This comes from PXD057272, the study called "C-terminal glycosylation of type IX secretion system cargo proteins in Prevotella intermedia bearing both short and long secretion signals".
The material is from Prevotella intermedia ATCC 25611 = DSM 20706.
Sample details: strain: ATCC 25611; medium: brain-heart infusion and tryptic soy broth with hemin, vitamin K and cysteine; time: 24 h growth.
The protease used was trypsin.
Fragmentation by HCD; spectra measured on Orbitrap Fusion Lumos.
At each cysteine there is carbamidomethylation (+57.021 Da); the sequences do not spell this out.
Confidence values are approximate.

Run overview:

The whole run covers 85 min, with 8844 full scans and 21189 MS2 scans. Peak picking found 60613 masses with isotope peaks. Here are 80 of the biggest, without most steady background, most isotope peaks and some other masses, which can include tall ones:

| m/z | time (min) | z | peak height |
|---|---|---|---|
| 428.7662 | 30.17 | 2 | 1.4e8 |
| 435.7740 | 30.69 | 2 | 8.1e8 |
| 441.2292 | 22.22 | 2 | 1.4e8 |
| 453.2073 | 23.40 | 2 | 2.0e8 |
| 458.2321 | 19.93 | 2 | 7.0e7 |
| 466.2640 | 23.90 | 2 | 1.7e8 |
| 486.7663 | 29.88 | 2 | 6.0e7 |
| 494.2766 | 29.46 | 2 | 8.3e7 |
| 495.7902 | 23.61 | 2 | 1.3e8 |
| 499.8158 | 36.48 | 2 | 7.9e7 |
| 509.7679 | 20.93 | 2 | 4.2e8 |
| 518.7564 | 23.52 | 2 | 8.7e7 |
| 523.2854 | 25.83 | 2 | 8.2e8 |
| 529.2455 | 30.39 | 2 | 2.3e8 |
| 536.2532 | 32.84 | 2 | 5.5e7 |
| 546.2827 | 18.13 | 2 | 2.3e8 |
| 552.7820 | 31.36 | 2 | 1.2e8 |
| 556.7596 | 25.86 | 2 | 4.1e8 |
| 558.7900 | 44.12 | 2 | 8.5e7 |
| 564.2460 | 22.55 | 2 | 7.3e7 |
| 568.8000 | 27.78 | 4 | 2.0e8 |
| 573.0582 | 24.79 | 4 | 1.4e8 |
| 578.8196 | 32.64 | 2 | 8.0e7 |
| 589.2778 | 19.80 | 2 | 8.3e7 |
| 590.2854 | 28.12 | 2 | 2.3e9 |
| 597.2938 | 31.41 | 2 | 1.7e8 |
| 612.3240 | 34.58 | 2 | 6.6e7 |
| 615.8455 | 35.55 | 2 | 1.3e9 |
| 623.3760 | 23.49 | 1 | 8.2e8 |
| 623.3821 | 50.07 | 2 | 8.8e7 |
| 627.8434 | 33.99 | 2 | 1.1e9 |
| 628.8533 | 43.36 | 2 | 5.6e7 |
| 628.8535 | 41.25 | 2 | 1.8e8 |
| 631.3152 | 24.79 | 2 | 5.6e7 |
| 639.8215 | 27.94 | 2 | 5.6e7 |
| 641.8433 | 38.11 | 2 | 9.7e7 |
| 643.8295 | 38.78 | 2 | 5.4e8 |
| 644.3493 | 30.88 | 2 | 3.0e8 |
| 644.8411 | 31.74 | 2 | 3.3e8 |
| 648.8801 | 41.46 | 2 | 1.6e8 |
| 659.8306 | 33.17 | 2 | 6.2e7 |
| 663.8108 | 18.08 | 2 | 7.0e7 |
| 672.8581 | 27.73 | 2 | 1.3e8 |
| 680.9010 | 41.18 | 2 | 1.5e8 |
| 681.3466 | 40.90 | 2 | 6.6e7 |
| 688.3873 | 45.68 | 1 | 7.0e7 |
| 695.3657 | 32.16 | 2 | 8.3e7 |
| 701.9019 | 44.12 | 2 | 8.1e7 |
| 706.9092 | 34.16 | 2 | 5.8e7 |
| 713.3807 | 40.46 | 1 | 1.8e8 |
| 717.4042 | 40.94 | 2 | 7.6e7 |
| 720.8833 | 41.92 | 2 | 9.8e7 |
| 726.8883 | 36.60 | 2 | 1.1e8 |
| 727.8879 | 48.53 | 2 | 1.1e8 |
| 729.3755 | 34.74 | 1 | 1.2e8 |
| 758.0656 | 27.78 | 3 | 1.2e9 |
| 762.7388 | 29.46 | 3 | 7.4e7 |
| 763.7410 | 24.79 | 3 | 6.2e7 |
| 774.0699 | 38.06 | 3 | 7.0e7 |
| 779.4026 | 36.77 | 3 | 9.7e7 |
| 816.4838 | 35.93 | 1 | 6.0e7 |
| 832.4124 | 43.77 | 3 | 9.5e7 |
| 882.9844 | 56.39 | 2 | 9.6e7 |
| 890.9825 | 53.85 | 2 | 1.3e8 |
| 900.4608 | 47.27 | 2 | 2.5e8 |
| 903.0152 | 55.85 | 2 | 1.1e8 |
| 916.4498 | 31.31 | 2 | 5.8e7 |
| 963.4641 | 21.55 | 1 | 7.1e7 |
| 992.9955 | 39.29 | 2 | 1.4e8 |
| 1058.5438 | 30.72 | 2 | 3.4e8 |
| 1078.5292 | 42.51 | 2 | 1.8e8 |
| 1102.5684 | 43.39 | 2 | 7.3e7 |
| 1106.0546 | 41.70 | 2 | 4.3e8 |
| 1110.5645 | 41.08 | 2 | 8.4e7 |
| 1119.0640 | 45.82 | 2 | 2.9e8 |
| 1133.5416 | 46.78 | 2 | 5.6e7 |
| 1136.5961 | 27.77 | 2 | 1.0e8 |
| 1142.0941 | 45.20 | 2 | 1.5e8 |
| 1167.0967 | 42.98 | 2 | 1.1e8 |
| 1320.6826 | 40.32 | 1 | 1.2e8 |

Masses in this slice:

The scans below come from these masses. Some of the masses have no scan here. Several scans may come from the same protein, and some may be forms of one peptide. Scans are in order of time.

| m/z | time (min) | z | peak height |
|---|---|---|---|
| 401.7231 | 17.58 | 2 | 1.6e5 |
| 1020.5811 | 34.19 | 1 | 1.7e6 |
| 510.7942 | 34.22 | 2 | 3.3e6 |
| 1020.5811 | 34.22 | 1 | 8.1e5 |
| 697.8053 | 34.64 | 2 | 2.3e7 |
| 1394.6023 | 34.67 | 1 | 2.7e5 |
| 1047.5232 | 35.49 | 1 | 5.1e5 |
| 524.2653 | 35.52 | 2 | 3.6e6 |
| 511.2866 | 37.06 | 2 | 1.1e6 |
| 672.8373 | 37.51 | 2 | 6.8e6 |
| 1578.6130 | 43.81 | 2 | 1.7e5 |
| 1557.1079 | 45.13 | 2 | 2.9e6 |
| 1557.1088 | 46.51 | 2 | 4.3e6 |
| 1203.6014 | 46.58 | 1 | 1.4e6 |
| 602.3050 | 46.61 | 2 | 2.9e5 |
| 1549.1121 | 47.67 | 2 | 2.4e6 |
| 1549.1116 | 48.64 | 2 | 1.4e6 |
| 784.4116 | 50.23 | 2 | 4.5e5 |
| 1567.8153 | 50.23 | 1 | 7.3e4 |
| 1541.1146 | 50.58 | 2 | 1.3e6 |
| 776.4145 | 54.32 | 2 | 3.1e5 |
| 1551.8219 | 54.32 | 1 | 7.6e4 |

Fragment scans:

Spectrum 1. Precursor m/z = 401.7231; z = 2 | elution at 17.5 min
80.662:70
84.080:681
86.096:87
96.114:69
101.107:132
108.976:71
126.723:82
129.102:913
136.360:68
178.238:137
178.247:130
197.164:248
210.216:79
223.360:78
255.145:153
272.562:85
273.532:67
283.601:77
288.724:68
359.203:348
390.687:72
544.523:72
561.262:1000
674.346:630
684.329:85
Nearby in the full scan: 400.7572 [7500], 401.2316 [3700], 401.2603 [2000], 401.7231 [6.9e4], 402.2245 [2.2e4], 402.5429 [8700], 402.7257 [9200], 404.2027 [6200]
Matches: {"KISDSPR": 0.85, "something unlisted": 0.15}
From: DKNYY family protein (CTI16_09665, A0AAJ3RH84)
Peak assignments: 561.262 -> y5, 84.080 -> immonium K-NH3, 674.346 -> y6, 359.203 -> y3, 255.145 -> y2-NH3, 101.107 -> a1, 86.096 -> immonium L/I

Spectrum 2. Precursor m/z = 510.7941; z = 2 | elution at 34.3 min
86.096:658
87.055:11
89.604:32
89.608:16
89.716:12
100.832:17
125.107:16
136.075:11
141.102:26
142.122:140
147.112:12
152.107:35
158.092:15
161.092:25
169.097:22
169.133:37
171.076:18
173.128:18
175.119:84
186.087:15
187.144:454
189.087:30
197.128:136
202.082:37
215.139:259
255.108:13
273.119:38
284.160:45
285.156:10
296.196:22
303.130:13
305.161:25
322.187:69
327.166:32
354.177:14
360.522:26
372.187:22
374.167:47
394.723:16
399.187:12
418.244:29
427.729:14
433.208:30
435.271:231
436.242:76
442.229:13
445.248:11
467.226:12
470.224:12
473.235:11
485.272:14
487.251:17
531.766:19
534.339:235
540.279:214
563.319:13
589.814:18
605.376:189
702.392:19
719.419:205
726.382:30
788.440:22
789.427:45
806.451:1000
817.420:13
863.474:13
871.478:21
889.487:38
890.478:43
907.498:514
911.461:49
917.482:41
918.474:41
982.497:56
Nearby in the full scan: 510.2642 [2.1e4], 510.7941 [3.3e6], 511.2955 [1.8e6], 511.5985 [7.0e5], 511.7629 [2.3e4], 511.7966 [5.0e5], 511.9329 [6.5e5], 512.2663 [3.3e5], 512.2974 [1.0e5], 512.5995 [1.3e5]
Matches: {"ITSNAVLFR": 0.99}
From: DKNYY family protein (CTI16_09665, A0AAJ3RH84)
Peak assignments: 806.451 -> y7, 86.096 -> immonium L/I, 907.498 -> y8, 187.144 -> a2, 215.139 -> b2, 534.339 -> y4, 435.271 -> y3, 719.419 -> y6, 605.376 -> y5, 197.128 -> b2-H2O, 175.119 -> y1, 322.187 -> y2, 374.167 -> int(TSNA), 789.427 -> y7-NH3, 284.160 -> b3-H2O, 890.478 -> y8-NH3, 273.119 -> int(SNA), 889.487 -> y8-H2O, 202.082 -> int(SN), 189.087 -> int(TS), 418.244 -> y3-NH3, 305.161 -> y2-NH3, 161.092 -> int(TS-CO), 372.187 -> int(SNAV), 788.440 -> y7-H2O, 702.392 -> y6-NH3, 171.076 -> int(TS-H2O), 487.251 -> b5, 394.723 -> y7-H2O²⁺, 158.092 -> y1-NH3, 186.087 -> int(NA), 255.108 -> int(SNA-H2O), 303.130 -> int(TSN), 399.187 -> b4-NH3, 470.224 -> b5-NH3, 445.248 -> y8-H2O²⁺, 87.055 -> immonium N, 285.156 -> int(NAV)

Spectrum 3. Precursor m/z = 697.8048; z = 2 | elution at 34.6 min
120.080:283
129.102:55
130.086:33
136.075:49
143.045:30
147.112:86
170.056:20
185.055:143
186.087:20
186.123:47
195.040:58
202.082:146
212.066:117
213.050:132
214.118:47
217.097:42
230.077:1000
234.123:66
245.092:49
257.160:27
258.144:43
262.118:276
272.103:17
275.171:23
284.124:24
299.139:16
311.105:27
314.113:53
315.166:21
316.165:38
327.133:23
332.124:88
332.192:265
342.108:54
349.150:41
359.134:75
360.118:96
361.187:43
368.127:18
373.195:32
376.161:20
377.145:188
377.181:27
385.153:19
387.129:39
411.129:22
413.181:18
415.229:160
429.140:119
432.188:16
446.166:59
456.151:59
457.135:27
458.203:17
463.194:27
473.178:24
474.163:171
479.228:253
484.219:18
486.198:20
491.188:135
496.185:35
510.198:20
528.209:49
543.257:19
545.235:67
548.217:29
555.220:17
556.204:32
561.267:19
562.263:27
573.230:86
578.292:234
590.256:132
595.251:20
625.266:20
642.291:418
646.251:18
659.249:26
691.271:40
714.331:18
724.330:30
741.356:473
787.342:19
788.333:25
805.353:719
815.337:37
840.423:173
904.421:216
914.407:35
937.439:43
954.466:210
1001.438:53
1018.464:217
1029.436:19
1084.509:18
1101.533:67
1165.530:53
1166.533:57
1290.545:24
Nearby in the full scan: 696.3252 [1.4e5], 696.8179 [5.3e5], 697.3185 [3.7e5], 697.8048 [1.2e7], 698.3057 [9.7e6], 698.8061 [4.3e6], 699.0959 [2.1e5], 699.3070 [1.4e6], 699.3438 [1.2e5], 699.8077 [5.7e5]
Matches: {"DNFNVYYM[+15.9949]GQK": 0.99}
From: DKNYY family protein (CTI16_09665, A0AAJ3RH84)
Peak assignments: 230.077 -> b2, 805.353 -> y6, 741.356 -> y6-CH4SO, 642.291 -> y5, 120.080 -> immonium F, 262.118 -> int(NF), 332.192 -> y3, 479.228 -> y4, 578.292 -> y5-CH4SO, 1018.464 -> y8, 904.421 -> y7, 954.466 -> y8-CH4SO, 377.145 -> b3, 840.423 -> y7-CH4SO, 474.163 -> b4-NH3, 415.229 -> y4-CH4SO, 202.082 -> a2, 491.188 -> b4, 213.050 -> b2-NH3, 590.256 -> b5, 212.066 -> b2-H2O, 360.118 -> b3-NH3, 573.230 -> b5-NH3, 147.112 -> y1, 359.134 -> b3-H2O, 1101.533 -> y9-CH4SO, 234.123 -> int(NF-CO), 1166.533 -> y9 isotope, 129.102 -> y1-H2O, 1001.438 -> y8-NH3, 1165.530 -> y9, 136.075 -> immonium Y, 186.123 -> int(NV-CO), 214.118 -> int(NV), 361.187 -> int(FNV), 258.144 -> y2-NH3, 349.150 -> a3, 496.185 -> int(YM[+15.9949]GQ), 130.086 -> y1-NH3, 311.105 -> int(YM[+15.9949]), 377.181 -> int(NVY), 562.263 -> a5, 463.194 -> a4, 257.160 -> y2-H2O, 788.333 -> y6-NH3, 473.178 -> b4-H2O, 275.171 -> y2, 327.133 -> int(YY), 315.166 -> y3-NH3, 186.087 -> int(GQ), 376.161 -> int(NFN), 625.266 -> y5-NH3, 368.127 -> int(YM[+15.9949]G), 299.139 -> int(YY-CO)

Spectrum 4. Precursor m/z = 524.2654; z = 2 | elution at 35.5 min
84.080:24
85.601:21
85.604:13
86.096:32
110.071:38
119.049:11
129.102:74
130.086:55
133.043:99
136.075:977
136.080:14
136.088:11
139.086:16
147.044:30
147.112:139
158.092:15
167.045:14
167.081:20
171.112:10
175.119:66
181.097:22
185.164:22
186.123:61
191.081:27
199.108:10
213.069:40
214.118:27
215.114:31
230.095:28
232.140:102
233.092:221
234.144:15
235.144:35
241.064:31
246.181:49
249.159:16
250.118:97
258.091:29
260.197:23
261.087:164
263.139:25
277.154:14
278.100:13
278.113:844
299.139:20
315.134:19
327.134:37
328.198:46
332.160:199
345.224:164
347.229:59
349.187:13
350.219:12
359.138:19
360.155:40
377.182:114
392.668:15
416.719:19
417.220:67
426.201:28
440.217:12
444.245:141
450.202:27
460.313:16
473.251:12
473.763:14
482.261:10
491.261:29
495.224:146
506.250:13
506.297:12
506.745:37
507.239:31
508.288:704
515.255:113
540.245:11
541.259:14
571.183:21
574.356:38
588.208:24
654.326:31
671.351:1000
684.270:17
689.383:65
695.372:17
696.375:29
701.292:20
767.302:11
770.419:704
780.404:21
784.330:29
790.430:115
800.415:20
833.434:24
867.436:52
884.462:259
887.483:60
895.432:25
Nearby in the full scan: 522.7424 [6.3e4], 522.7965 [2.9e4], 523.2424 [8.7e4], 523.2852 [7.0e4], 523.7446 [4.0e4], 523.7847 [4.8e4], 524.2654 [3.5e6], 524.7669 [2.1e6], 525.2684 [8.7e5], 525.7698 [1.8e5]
Matches: {"YNVYYLGR": 0.99}
From: DKNYY family protein (CTI16_09665, A0AAJ3RH84)
Peak assignments: 671.351 -> y5, 136.075 -> immonium Y, 278.113 -> b2, 508.288 -> y4, 770.419 -> y6, 884.462 -> y7, 261.087 -> b2-NH3, 345.224 -> y3, 377.182 -> b3, 232.140 -> y2, 250.118 -> a2, 175.119 -> y1, 186.123 -> int(NV-CO), 867.436 -> y7-NH3, 328.198 -> y3-NH3, 360.155 -> b3-NH3, 327.134 -> int(YY), 235.144 -> int(VY-CO), 86.096 -> immonium L/I, 215.114 -> y2-NH3, 654.326 -> y5-NH3, 491.261 -> y4-NH3, 426.201 -> int(VYY), 214.118 -> int(NV), 263.139 -> int(VY), 299.139 -> int(YY-CO), 249.159 -> int(YL-CO), 158.092 -> y1-NH3, 277.154 -> int(YL), 349.187 -> a3, 440.217 -> int(YYL), 540.245 -> b4, 171.112 -> int(LG)

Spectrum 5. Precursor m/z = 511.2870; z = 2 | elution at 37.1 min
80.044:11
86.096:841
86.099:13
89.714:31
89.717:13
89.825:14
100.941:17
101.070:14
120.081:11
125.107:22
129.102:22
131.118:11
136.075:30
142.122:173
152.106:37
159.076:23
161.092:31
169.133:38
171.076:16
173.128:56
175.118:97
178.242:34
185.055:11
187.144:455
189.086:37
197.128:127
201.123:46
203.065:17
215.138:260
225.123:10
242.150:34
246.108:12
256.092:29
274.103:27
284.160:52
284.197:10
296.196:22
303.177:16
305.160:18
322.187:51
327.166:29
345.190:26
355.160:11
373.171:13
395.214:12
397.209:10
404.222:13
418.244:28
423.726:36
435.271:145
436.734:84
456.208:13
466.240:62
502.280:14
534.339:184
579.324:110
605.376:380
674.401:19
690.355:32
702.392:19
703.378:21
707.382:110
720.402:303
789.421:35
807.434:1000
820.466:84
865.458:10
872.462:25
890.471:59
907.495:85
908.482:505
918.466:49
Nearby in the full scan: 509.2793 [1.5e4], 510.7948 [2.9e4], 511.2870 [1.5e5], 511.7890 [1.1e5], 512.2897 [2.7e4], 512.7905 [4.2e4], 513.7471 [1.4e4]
Relative to scan 2, the neutral mass is about 0.99 Da heavier. The peaks in common include that scan's b2, y1, y2, y3, y4 and y5. Moved by the same mass: scan 2's y6 to 720.402, y7 to 807.434, y8 to 908.482.
Matches: {"ITSN[+0.9840]AVLFR": 0.99}
From: DKNYY family protein (CTI16_09665, A0AAJ3RH84)
Peak assignments: 807.434 -> y7, 86.096 -> immonium L/I, 908.482 -> y8, 187.144 -> a2, 605.376 -> y5, 720.402 -> y6, 215.138 -> b2, 534.339 -> y4, 435.271 -> y3, 197.128 -> b2-H2O, 175.118 -> y1, 890.471 -> y8-H2O, 284.160 -> b3-H2O, 322.187 -> y2, 189.086 -> int(TS), 789.421 -> y7-H2O, 161.092 -> int(TS-CO), 256.092 -> int(SN[+0.9840]A-H2O), 418.244 -> y3-NH3, 274.103 -> int(SN[+0.9840]A), 703.378 -> y6-NH3, 305.160 -> y2-NH3, 203.065 -> int(SN[+0.9840]), 171.076 -> int(TS-H2O), 502.280 -> parent-H2O²⁺, 404.222 -> y7²⁺, 373.171 -> int(SN[+0.9840]AV), 395.214 -> y7-H2O²⁺, 120.081 -> immonium F, 185.055 -> int(SN[+0.9840]-H2O), 284.197 -> int(AVL)

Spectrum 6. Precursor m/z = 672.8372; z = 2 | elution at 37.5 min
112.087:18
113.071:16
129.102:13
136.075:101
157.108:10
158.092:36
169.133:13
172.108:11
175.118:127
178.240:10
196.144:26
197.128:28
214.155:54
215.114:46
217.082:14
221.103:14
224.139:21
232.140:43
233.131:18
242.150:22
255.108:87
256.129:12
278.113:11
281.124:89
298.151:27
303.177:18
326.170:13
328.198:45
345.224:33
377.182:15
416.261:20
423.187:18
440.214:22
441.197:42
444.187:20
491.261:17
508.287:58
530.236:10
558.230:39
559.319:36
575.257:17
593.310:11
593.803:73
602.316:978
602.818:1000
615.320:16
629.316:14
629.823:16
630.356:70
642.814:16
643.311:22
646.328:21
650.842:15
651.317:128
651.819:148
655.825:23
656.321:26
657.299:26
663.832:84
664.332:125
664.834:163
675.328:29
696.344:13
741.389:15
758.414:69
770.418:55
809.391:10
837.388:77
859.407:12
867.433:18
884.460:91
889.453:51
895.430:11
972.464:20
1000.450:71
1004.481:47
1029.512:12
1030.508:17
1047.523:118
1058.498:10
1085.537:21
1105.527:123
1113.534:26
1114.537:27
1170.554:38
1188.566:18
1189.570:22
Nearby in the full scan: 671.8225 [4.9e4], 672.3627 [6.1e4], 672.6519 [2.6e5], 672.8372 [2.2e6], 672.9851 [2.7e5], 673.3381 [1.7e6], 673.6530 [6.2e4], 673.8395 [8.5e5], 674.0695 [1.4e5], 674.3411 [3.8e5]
Relative to scan 4, this peptide measures about 297.14 Da heavier. Recurring here: that scan's y1, y2, y3, y4, y6 and y7. Moved by the same mass: that scan's b2 to 575.257 (b4 here), b4 to 837.388 (b6 here).
Matches: {"[+26.0157]-DRYNVYYLGR": 0.85, "something unlisted": 0.15}
From: DKNYY family protein (CTI16_09665, A0AAJ3RH84)
Peak assignments: 602.818 -> y9²⁺ isotope, 602.316 -> y9²⁺, 664.834 -> parent-H2O²⁺ 2nd isotope, 175.118 -> y1, 664.332 -> parent-H2O²⁺ isotope, 1047.523 -> y8, 136.075 -> immonium Y, 884.460 -> y7, 281.124 -> b2-NH3, 663.832 -> parent-H2O²⁺, 837.388 -> b6, 593.803 -> y9-NH3²⁺, 1000.450 -> b7, 508.287 -> y4, 770.418 -> y6, 215.114 -> y2-NH3, 328.198 -> y3-NH3, 232.140 -> y2, 558.230 -> b4-NH3, 1170.554 -> b9, 158.092 -> y1-NH3, 345.224 -> y3, 298.151 -> b2, 1114.537 -> b8 isotope, 657.299 -> b5-NH3, 1113.534 -> b8, 440.214 -> int(YYL), 1085.537 -> a8, 444.187 -> b3-NH3, 112.087 -> immonium R-NH3, 867.433 -> y7-NH3, 575.257 -> b4, 491.261 -> y4-NH3, 377.182 -> int(YNV), 278.113 -> int(YN), 809.391 -> a6, 157.108 -> y1-H2O

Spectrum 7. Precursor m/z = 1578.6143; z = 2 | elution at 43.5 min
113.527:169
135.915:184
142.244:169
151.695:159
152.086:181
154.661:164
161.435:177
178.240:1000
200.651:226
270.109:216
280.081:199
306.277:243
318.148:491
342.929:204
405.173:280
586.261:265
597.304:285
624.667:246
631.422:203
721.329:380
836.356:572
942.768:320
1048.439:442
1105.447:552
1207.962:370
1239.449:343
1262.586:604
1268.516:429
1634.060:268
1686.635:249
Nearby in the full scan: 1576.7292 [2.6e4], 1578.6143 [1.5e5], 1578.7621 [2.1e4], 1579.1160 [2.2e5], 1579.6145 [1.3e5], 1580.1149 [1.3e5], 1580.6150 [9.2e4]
Matches: {"VAM[+15.9949]PTYPDDYPMDEDMYGPDDYYGYR via the M+1 peak": 0.55, "something unlisted": 0.45}
From: a variant or close relative of DKNYY family protein (CTI16_09665, A0AAJ3RH84), if the peptide is right
Peak assignments: 836.356 -> y6, 1105.447 -> y9, 318.148 -> b3, 1048.439 -> y8, 1268.516 -> y10, 721.329 -> y5, 270.109 -> int(GPD)

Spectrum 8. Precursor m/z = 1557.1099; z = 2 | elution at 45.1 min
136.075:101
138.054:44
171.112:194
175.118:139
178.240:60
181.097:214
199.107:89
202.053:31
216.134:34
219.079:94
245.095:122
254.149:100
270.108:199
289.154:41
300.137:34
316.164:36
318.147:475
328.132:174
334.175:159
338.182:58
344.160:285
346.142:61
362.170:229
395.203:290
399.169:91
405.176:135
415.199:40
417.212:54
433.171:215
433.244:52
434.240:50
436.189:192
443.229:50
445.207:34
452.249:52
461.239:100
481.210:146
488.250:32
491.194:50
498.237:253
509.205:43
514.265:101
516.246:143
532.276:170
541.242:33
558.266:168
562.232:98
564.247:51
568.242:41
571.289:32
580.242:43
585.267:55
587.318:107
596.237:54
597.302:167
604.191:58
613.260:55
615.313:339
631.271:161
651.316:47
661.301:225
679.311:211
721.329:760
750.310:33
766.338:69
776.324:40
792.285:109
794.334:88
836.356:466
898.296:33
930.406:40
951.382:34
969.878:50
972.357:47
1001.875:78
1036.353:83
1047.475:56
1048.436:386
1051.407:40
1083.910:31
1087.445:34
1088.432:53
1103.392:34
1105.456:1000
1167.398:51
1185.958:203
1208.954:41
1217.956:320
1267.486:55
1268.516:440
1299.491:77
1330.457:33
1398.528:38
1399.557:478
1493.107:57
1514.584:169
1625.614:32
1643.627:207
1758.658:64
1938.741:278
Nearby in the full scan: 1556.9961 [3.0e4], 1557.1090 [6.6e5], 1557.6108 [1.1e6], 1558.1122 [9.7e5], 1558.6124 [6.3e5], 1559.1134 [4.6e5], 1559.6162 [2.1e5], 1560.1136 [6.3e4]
Matches: {"VAM[+15.9949]PTYPGDYPM[+15.9949]DEDMYGPDDYYGYR": 0.99}
From: DKNYY family protein (CTI16_09665, A0AAJ3RH84)
Peak assignments: 1105.456 -> y9, 721.329 -> y5, 1399.557 -> y11, 318.147 -> b3, 836.356 -> y6, 1268.516 -> y10, 1048.436 -> y8, 615.313 -> b6-CH4SO, 1217.956 -> y20²⁺, 395.203 -> y3, 344.160 -> int(PTY-H2O), 1938.741 -> y16-CH4SO, 498.237 -> b5-H2O, 362.170 -> int(PTY), 661.301 -> b6-H2O, 433.171 -> int(YPGD), 181.097 -> int(PT-H2O), 679.311 -> b6, 1643.627 -> y13, 1185.958 -> y20-CH4SO²⁺, 270.108 -> int(PGD), 171.112 -> b2, 328.132 -> int(M[+15.9949]PT-H2O), 1514.584 -> y12, 558.266 -> y4, 631.271 -> int(PTYPGD), 516.246 -> b5, 175.118 -> y1, 245.095 -> int(M[+15.9949]P), 136.075 -> immonium Y, 254.149 -> b3-CH4SO, 219.079 -> int(AM[+15.9949]), 199.107 -> int(PT), 1001.875 -> y16²⁺, 1299.491 -> y21²⁺, 1758.658 -> y14, 346.142 -> int(M[+15.9949]PT), 338.182 -> y2, 604.191 -> int(PM[+15.9949]DED), 1047.475 -> b10-CH4SO, 1267.486 -> y21-CH4SO²⁺, 1088.432 -> y9-NH3, 452.249 -> b5-CH4SO, 969.878 -> y16-CH4SO²⁺, 651.316 -> a6, 509.205 -> int(M[+15.9949]PTY), 1208.954 -> y20-H2O²⁺, 930.406 -> b9-H2O, 415.199 -> b4, 1398.528 -> y23²⁺, 951.382 -> y7, 300.137 -> b3-H2O, 1087.445 -> y9-H2O, 541.242 -> y4-NH3, 488.250 -> a5, 1625.614 -> y13-H2O

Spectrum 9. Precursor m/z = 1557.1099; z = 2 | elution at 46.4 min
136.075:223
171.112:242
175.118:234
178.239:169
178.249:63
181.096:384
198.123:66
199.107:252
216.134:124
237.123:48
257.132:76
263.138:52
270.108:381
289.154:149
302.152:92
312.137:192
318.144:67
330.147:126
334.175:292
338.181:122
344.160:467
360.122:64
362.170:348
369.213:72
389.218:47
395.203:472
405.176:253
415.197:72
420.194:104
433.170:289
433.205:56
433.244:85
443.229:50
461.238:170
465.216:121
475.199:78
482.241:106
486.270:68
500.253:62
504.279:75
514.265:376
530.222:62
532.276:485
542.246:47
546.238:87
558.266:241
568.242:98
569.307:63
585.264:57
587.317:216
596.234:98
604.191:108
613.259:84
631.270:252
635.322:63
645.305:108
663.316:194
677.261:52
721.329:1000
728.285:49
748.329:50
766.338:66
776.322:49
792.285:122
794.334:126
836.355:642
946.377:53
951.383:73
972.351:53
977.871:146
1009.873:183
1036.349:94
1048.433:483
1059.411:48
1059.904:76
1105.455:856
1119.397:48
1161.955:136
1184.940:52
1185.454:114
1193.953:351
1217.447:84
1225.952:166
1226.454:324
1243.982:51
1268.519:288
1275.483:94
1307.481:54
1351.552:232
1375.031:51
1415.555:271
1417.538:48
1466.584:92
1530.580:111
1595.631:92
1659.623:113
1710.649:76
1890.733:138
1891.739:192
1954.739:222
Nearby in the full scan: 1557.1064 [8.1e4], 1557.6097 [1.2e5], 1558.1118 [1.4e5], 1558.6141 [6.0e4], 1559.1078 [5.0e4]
Same precursor as scan 8. A modification may sit on another residue here, which would move the fragments between the two sites. Shared peaks include that scan's y3, y4, y5, y6, y7, y8, y9 and y10.
Matches: {"VAMPTYPGDYPM[+15.9949]DEDM[+15.9949]YGPDDYYGYR": 0.99}
From: DKNYY family protein (CTI16_09665, A0AAJ3RH84)
Peak assignments: 721.329 -> y5, 1105.455 -> y9, 836.355 -> y6, 1048.433 -> y8, 395.203 -> y3, 344.160 -> int(PTY-H2O), 270.108 -> int(PGD), 1193.953 -> y20-CH4SO²⁺, 362.170 -> int(PTY), 1226.454 -> y20²⁺ isotope, 433.170 -> int(YPGD), 1268.519 -> y10, 1415.555 -> y11, 631.270 -> int(PTYPGD), 171.112 -> b2, 558.266 -> y4, 175.118 -> y1, 1351.552 -> y11-CH4SO, 136.075 -> immonium Y, 1954.739 -> y16-CH4SO, 663.316 -> b6, 312.137 -> int(MPT-H2O), 1009.873 -> y16²⁺, 1225.952 -> y20²⁺, 977.871 -> y16-CH4SO²⁺, 330.147 -> int(MPT), 338.181 -> y2, 1659.623 -> y13, 1530.580 -> y12, 604.191 -> int(PM[+15.9949]DED), 645.305 -> b6-H2O, 482.241 -> b5-H2O, 1275.483 -> y21-CH4SO²⁺, 302.152 -> b3, 1466.584 -> y12-CH4SO, 1595.631 -> y13-CH4SO, 1217.447 -> y20-NH3²⁺, 1710.649 -> y14-CH4SO, 951.383 -> y7, 318.144 -> int(YPG), 360.122 -> int(PM[+15.9949]D), 635.322 -> a6, 530.222 -> int(PGDYP), 500.253 -> b5, 1307.481 -> y21²⁺, 677.261 -> int(PGDYPM[+15.9949])

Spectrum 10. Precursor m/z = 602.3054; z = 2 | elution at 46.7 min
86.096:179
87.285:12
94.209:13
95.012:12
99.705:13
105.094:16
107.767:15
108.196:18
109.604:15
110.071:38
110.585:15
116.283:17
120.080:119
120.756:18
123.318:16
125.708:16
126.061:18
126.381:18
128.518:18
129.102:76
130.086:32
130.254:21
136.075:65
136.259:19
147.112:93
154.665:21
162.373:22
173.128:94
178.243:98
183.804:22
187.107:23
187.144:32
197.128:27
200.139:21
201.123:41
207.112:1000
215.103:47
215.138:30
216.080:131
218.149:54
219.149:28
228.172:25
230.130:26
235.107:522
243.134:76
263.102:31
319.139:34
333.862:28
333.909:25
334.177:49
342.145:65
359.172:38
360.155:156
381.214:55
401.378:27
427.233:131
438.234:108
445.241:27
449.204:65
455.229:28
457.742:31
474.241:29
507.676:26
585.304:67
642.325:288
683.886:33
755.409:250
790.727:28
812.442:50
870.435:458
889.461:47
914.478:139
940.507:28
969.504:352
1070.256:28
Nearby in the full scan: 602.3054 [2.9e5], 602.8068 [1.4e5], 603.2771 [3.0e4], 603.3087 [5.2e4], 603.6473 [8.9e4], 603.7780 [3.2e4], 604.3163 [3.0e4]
Matches: {"SFVDLGFGYAK": 0.99}
From: DKNYY family protein (CTI16_09665, A0AAJ3RH84)
Peak assignments: 207.112 -> a2, 235.107 -> b2, 870.435 -> y8, 969.504 -> y9, 642.325 -> y6, 755.409 -> y7, 86.096 -> immonium L/I, 120.080 -> immonium F, 438.234 -> y4, 147.112 -> y1, 129.102 -> y1-H2O, 585.304 -> y5, 449.204 -> b4, 136.075 -> immonium Y, 381.214 -> y3, 218.149 -> y2, 334.177 -> b3, 215.103 -> int(VD), 201.123 -> y2-NH3, 130.086 -> y1-NH3, 187.107 -> int(VD-CO), 200.139 -> y2-H2O

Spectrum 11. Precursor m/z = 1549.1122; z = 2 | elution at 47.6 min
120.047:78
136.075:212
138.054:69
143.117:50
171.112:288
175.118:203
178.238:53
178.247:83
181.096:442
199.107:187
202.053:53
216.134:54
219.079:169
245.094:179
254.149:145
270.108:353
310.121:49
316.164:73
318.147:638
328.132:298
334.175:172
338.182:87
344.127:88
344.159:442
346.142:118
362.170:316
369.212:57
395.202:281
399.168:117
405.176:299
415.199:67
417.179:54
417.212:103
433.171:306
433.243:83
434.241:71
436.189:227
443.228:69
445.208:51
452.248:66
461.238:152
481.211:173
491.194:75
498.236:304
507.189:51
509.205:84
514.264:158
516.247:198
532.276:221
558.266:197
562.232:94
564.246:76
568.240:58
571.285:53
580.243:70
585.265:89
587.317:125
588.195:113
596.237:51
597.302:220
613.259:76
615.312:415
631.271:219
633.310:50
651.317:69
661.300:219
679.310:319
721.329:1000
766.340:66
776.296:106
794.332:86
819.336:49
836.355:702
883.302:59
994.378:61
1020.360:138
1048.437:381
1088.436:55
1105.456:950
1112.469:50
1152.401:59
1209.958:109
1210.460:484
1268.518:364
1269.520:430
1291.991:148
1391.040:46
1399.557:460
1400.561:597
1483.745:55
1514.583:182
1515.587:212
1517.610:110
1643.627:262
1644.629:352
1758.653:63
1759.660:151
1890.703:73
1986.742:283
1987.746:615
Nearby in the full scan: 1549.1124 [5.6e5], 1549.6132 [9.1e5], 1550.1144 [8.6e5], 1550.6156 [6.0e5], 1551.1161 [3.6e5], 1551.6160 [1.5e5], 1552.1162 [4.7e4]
Compared with scan 8, the neutral mass is about 16.00 Da lighter. Shared peaks include that scan's y6, y8, y9, y10, y11, y12, y13 and y14. Moved by the same mass, divided by the ion's charge: that scan's y20²⁺ to 1209.958.
Matches: {"VAM[+15.9949]PTYPGDYPMDEDMYGPDDYYGYR": 0.99}
From: DKNYY family protein (CTI16_09665, A0AAJ3RH84)
Peak assignments: 721.329 -> y5, 1105.456 -> y9, 836.355 -> y6, 318.147 -> b3, 1987.746 -> y16 isotope, 1400.561 -> y11 isotope, 1399.557 -> y11, 181.096 -> int(PT-H2O), 344.159 -> int(PTY-H2O), 1269.520 -> y10 isotope, 615.312 -> b6-CH4SO, 1048.437 -> y8, 1268.518 -> y10, 270.108 -> int(PGD), 1644.629 -> y13 isotope, 679.310 -> b6, 362.170 -> int(PTY), 433.171 -> int(YPGD), 498.236 -> b5-H2O, 328.132 -> int(M[+15.9949]PT-H2O), 171.112 -> b2, 1986.742 -> y16, 395.202 -> y3, 1643.627 -> y13, 631.271 -> int(PTYPGD), 661.300 -> b6-H2O, 136.075 -> immonium Y, 1515.587 -> y12 isotope, 175.118 -> y1, 516.247 -> b5, 558.266 -> y4, 199.107 -> int(PT), 1514.583 -> y12, 245.094 -> int(M[+15.9949]P), 219.079 -> int(AM[+15.9949]), 254.149 -> b3-CH4SO, 346.142 -> int(M[+15.9949]PT), 588.195 -> int(PMDED), 1209.958 -> y20²⁺, 344.127 -> int(PMD), 338.182 -> y2, 509.205 -> int(M[+15.9949]PTY), 651.317 -> a6, 415.199 -> b4, 452.248 -> b5-CH4SO, 1758.653 -> y14, 1088.436 -> y9-NH3, 417.179 -> int(AM[+15.9949]PT), 507.189 -> int(DYPM), 143.117 -> a2, 819.336 -> y6-NH3

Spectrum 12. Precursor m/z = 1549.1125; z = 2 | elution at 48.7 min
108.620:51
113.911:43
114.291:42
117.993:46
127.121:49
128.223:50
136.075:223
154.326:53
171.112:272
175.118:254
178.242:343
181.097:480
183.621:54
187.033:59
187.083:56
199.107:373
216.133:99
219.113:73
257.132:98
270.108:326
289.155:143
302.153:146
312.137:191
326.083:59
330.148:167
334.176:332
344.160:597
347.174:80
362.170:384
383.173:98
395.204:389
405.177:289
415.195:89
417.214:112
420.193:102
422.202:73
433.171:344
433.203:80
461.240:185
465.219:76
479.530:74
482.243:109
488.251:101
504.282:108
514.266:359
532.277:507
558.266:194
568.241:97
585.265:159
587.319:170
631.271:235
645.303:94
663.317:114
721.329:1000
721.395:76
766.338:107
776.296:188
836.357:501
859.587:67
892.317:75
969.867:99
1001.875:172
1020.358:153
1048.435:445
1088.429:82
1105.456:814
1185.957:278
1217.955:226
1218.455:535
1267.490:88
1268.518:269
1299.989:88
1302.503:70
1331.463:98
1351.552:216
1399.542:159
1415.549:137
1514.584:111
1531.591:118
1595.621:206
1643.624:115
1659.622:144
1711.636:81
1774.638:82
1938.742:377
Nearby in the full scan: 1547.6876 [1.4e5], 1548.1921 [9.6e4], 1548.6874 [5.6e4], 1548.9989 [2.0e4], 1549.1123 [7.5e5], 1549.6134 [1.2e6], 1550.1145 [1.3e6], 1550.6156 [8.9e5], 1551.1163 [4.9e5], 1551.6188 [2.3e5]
Same precursor as scan 11. A modification may sit on another residue here, which would move the fragments between the two sites. The peaks in common include scan 11's y1, y3, y4, y5, y6, y8, y9 and y10.
Matches: {"VAMPTYPGDYPMDEDM[+15.9949]YGPDDYYGYR": 0.60, "VAMPTYPGDYPM[+15.9949]DEDMYGPDDYYGYR": 0.40}
Positional isomers that this scan does not fully resolve.
From: DKNYY family protein (CTI16_09665, A0AAJ3RH84)
Peak assignments, assuming the first: 721.329 -> y5, 1105.456 -> y9, 344.160 -> int(PTY-H2O), 1218.455 -> y20²⁺ isotope, 836.357 -> y6, 1048.435 -> y8, 395.204 -> y3, 362.170 -> int(PTY), 1938.742 -> y16-CH4SO, 433.171 -> int(YPGD), 270.108 -> int(PGD), 1185.957 -> y20-CH4SO²⁺, 171.112 -> b2, 1268.518 -> y10, 175.118 -> y1, 631.271 -> int(PTYPGD), 1217.955 -> y20²⁺, 136.075 -> immonium Y, 1351.552 -> y11-CH4SO, 1595.621 -> y13-CH4SO, 558.266 -> y4, 312.137 -> int(MPT-H2O), 1001.875 -> y16²⁺, 330.148 -> int(MPT), 302.153 -> b3, 1659.622 -> y13, 1415.549 -> y11, 663.317 -> b6, 482.243 -> b5-H2O, 645.303 -> b6-H2O, 1088.429 -> y9-NH3, 1774.638 -> y14

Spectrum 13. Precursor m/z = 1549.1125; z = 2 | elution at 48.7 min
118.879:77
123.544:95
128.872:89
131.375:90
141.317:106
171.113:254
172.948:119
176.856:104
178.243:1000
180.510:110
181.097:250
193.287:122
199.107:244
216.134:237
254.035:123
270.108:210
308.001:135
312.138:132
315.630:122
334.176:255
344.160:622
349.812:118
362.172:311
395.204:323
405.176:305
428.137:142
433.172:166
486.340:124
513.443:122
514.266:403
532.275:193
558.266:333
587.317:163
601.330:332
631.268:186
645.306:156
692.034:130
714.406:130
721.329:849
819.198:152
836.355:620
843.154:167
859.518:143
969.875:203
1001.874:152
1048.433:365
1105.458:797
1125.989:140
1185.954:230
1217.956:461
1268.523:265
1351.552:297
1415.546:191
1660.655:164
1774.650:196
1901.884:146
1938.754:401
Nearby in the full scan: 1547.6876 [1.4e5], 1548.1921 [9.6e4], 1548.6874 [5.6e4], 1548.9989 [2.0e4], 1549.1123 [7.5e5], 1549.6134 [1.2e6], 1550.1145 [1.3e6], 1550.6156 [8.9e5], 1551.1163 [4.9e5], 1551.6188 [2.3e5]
The same precursor as scan 11. A modification may sit on another residue here, which would move the fragments between the two sites. Shared peaks include scan 11's b2, y3, y4, y5, y6, y8, y9 and y10.
Matches: {"VAMPTYPGDYPMDEDM[+15.9949]YGPDDYYGYR": 0.90}
From: DKNYY family protein (CTI16_09665, A0AAJ3RH84)
Peak assignments: 721.329 -> y5, 1105.458 -> y9, 344.160 -> int(PTY-H2O), 836.355 -> y6, 1217.956 -> y20²⁺, 1938.754 -> y16-CH4SO, 1048.433 -> y8, 558.266 -> y4, 395.204 -> y3, 362.172 -> int(PTY), 1351.552 -> y11-CH4SO, 1268.523 -> y10, 171.113 -> b2, 1185.954 -> y20-CH4SO²⁺, 270.108 -> int(PGD), 969.875 -> y16-CH4SO²⁺, 1774.650 -> y14, 1415.546 -> y11, 631.268 -> int(PTYPGD), 433.172 -> int(YPGD), 645.306 -> b6-H2O, 1001.874 -> y16²⁺

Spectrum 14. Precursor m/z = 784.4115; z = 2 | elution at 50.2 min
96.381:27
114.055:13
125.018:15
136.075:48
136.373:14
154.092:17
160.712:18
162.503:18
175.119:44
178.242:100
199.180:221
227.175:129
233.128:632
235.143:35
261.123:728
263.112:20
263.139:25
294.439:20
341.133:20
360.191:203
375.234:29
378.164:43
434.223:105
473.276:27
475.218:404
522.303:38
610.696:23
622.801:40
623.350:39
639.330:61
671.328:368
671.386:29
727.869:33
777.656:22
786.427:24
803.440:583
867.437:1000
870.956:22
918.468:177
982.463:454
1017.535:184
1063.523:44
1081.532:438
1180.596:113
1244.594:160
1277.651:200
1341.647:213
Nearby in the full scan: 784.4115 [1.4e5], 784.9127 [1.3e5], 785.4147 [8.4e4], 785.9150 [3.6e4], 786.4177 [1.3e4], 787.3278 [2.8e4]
Matches: {"ILPYVDPM[+15.9949]TFSLR": 0.99}
From: DKNYY family protein (CTI16_09665, A0AAJ3RH84)
Peak assignments: 867.437 -> y7, 261.123 -> int(PY), 233.128 -> int(PY-CO), 803.440 -> y7-CH4SO, 982.463 -> y8, 1081.532 -> y9, 475.218 -> int(PYVD), 671.328 -> y11²⁺, 199.180 -> a2, 1341.647 -> y11, 360.191 -> int(PYV), 1277.651 -> y11-CH4SO, 1017.535 -> y9-CH4SO, 918.468 -> y8-CH4SO, 1244.594 -> y10, 227.175 -> b2, 1180.596 -> y10-CH4SO, 434.223 -> y7²⁺, 639.330 -> y11-CH4SO²⁺, 136.075 -> immonium Y, 1063.523 -> y9-H2O, 175.119 -> y1, 378.164 -> int(YVD), 622.801 -> y10²⁺, 623.350 -> y5, 522.303 -> y4, 235.143 -> int(YV-CO), 727.869 -> y12²⁺, 375.234 -> y3, 473.276 -> int(LPYV), 263.139 -> int(YV)

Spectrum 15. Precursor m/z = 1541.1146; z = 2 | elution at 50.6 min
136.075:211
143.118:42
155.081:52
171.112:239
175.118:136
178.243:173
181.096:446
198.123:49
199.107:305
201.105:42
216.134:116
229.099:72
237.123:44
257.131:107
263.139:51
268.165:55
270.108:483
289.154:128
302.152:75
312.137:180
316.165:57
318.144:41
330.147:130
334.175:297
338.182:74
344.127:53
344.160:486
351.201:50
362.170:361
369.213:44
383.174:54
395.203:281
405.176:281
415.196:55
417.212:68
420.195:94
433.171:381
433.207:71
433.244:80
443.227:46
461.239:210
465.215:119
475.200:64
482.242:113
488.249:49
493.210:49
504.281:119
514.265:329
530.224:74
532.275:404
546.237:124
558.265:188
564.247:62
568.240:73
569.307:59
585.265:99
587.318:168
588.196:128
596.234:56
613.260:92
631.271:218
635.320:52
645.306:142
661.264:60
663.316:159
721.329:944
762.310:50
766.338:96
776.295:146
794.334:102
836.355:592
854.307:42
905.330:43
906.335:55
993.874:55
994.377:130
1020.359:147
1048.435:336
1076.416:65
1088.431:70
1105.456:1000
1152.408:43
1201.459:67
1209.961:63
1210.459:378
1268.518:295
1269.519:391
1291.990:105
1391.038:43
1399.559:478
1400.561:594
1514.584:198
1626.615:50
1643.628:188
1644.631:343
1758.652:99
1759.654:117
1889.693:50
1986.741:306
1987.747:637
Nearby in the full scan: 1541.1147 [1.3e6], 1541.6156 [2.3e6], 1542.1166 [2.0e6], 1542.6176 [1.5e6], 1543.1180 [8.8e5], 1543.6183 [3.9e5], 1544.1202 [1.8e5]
Against scan 11, this peptide measures about 16.00 Da lighter. Shared peaks include scan 11's y9, y10, y11, y12, y13, y14, y16 and y20²⁺. Shifted by that mass: that scan's b3 to 302.152, b6 to 663.316.
Matches: {"VAMPTYPGDYPMDEDMYGPDDYYGYR": 0.99}
From: DKNYY family protein (CTI16_09665, A0AAJ3RH84)
Peak assignments: 1105.456 -> y9, 721.329 -> y5, 1987.747 -> y16 isotope, 1400.561 -> y11 isotope, 836.355 -> y6, 344.160 -> int(PTY-H2O), 270.108 -> int(PGD), 1399.559 -> y11, 1269.519 -> y10 isotope, 433.171 -> int(YPGD), 362.170 -> int(PTY), 1644.631 -> y13 isotope, 1048.435 -> y8, 1986.741 -> y16, 1268.518 -> y10, 395.203 -> y3, 171.112 -> b2, 631.271 -> int(PTYPGD), 136.075 -> immonium Y, 1514.584 -> y12, 1643.628 -> y13, 558.265 -> y4, 312.137 -> int(MPT-H2O), 663.316 -> b6, 645.306 -> b6-H2O, 175.118 -> y1, 330.147 -> int(MPT), 994.377 -> y16²⁺ isotope, 588.196 -> int(PMDED), 1759.654 -> y14 isotope, 482.242 -> b5-H2O, 1758.652 -> y14, 302.152 -> b3, 338.182 -> y2, 530.224 -> int(PGDYP), 1088.431 -> y9-NH3, 1209.961 -> y20²⁺, 661.264 -> int(PGDYPM), 993.874 -> y16²⁺, 344.127 -> int(PMD), 635.320 -> a6, 1889.693 -> y15, 493.210 -> int(MPTY), 143.118 -> a2, 318.144 -> int(YPG)

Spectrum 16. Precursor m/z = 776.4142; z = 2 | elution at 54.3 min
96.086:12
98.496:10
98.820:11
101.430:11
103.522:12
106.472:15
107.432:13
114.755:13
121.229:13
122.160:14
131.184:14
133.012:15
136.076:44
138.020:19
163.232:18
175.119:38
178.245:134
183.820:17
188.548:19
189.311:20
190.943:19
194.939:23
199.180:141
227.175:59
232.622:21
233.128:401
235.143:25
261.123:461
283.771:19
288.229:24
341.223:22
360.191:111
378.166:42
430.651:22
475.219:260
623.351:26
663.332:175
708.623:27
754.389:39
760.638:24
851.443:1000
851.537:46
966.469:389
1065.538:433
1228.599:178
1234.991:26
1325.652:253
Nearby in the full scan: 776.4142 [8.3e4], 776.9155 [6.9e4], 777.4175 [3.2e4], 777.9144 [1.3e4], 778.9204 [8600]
Relative to scan 14, the neutral mass is about 15.99 Da lighter. Recurring here: scan 14's b2, y1 and y5. Shifted by that mass: scan 14's y7 to 851.443, y8 to 966.469, y9 to 1065.538, y10 to 1228.599, y11 to 1325.652.
Matches: {"ILPYVDPMTFSLR": 0.99}
From: DKNYY family protein (CTI16_09665, A0AAJ3RH84)
Peak assignments: 851.443 -> y7, 261.123 -> int(PY), 1065.538 -> y9, 233.128 -> int(PY-CO), 966.469 -> y8, 475.219 -> int(PYVD), 1325.652 -> y11, 1228.599 -> y10, 663.332 -> y11²⁺, 199.180 -> a2, 360.191 -> int(PYV), 227.175 -> b2, 136.076 -> immonium Y, 378.166 -> int(YVD), 754.389 -> y6, 175.119 -> y1, 623.351 -> y5

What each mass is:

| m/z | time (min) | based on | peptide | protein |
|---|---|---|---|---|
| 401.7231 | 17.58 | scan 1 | KISDSPR | DKNYY family protein (A0AAJ3RH84) |
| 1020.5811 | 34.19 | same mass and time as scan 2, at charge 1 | ITSNAVLFR | DKNYY family protein (A0AAJ3RH84) |
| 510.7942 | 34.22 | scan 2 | ITSNAVLFR | DKNYY family protein (A0AAJ3RH84) |
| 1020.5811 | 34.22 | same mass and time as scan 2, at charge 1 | ITSNAVLFR | DKNYY family protein (A0AAJ3RH84) |
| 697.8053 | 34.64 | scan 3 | DNFNVYYM[+15.9949]GQK | DKNYY family protein (A0AAJ3RH84) |
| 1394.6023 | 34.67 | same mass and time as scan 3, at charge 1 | DNFNVYYM[+15.9949]GQK | DKNYY family protein (A0AAJ3RH84) |
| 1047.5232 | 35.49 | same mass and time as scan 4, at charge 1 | YNVYYLGR | DKNYY family protein (A0AAJ3RH84) |
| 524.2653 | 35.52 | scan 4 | YNVYYLGR | DKNYY family protein (A0AAJ3RH84) |
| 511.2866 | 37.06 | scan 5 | ITSN[+0.9840]AVLFR | DKNYY family protein (A0AAJ3RH84) |
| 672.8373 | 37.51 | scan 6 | [+26.0157]-DRYNVYYLGR | DKNYY family protein (A0AAJ3RH84) |
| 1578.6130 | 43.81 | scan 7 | VAM[+15.9949]PTYPDDYPMDEDMYGPDDYYGYR via the M+1 peak (uncertain) | a variant or close relative of DKNYY family protein (A0AAJ3RH84), if the peptide is right |
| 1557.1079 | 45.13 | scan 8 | VAM[+15.9949]PTYPGDYPM[+15.9949]DEDMYGPDDYYGYR | DKNYY family protein (A0AAJ3RH84) |
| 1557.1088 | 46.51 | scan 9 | VAMPTYPGDYPM[+15.9949]DEDM[+15.9949]YGPDDYYGYR | DKNYY family protein (A0AAJ3RH84) |
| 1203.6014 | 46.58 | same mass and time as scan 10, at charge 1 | SFVDLGFGYAK | DKNYY family protein (A0AAJ3RH84) |
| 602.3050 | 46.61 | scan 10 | SFVDLGFGYAK | DKNYY family protein (A0AAJ3RH84) |
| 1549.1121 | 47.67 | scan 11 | VAM[+15.9949]PTYPGDYPMDEDMYGPDDYYGYR | DKNYY family protein (A0AAJ3RH84) |
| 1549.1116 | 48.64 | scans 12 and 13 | VAMPTYPGDYPMDEDM[+15.9949]YGPDDYYGYR | DKNYY family protein (A0AAJ3RH84) |
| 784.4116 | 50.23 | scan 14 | ILPYVDPM[+15.9949]TFSLR | DKNYY family protein (A0AAJ3RH84) |
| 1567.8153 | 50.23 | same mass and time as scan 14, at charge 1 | ILPYVDPM[+15.9949]TFSLR | DKNYY family protein (A0AAJ3RH84) |
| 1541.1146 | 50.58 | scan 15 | VAMPTYPGDYPMDEDMYGPDDYYGYR | DKNYY family protein (A0AAJ3RH84) |
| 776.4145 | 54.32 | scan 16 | ILPYVDPMTFSLR | DKNYY family protein (A0AAJ3RH84) |
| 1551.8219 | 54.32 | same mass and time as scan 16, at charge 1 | ILPYVDPMTFSLR | DKNYY family protein (A0AAJ3RH84) |

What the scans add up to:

- Scans 1, 2, 3, 4, 5, 6, 8, 9, 10, 11, 12, 13, 14, 15 and 16: 8 peptides of DKNYY family protein (CTI16_09665, A0AAJ3RH84). These scans cover residues 57-125, 128-134 and 146-156 of its 187 residues. Scan 7 may belong here too.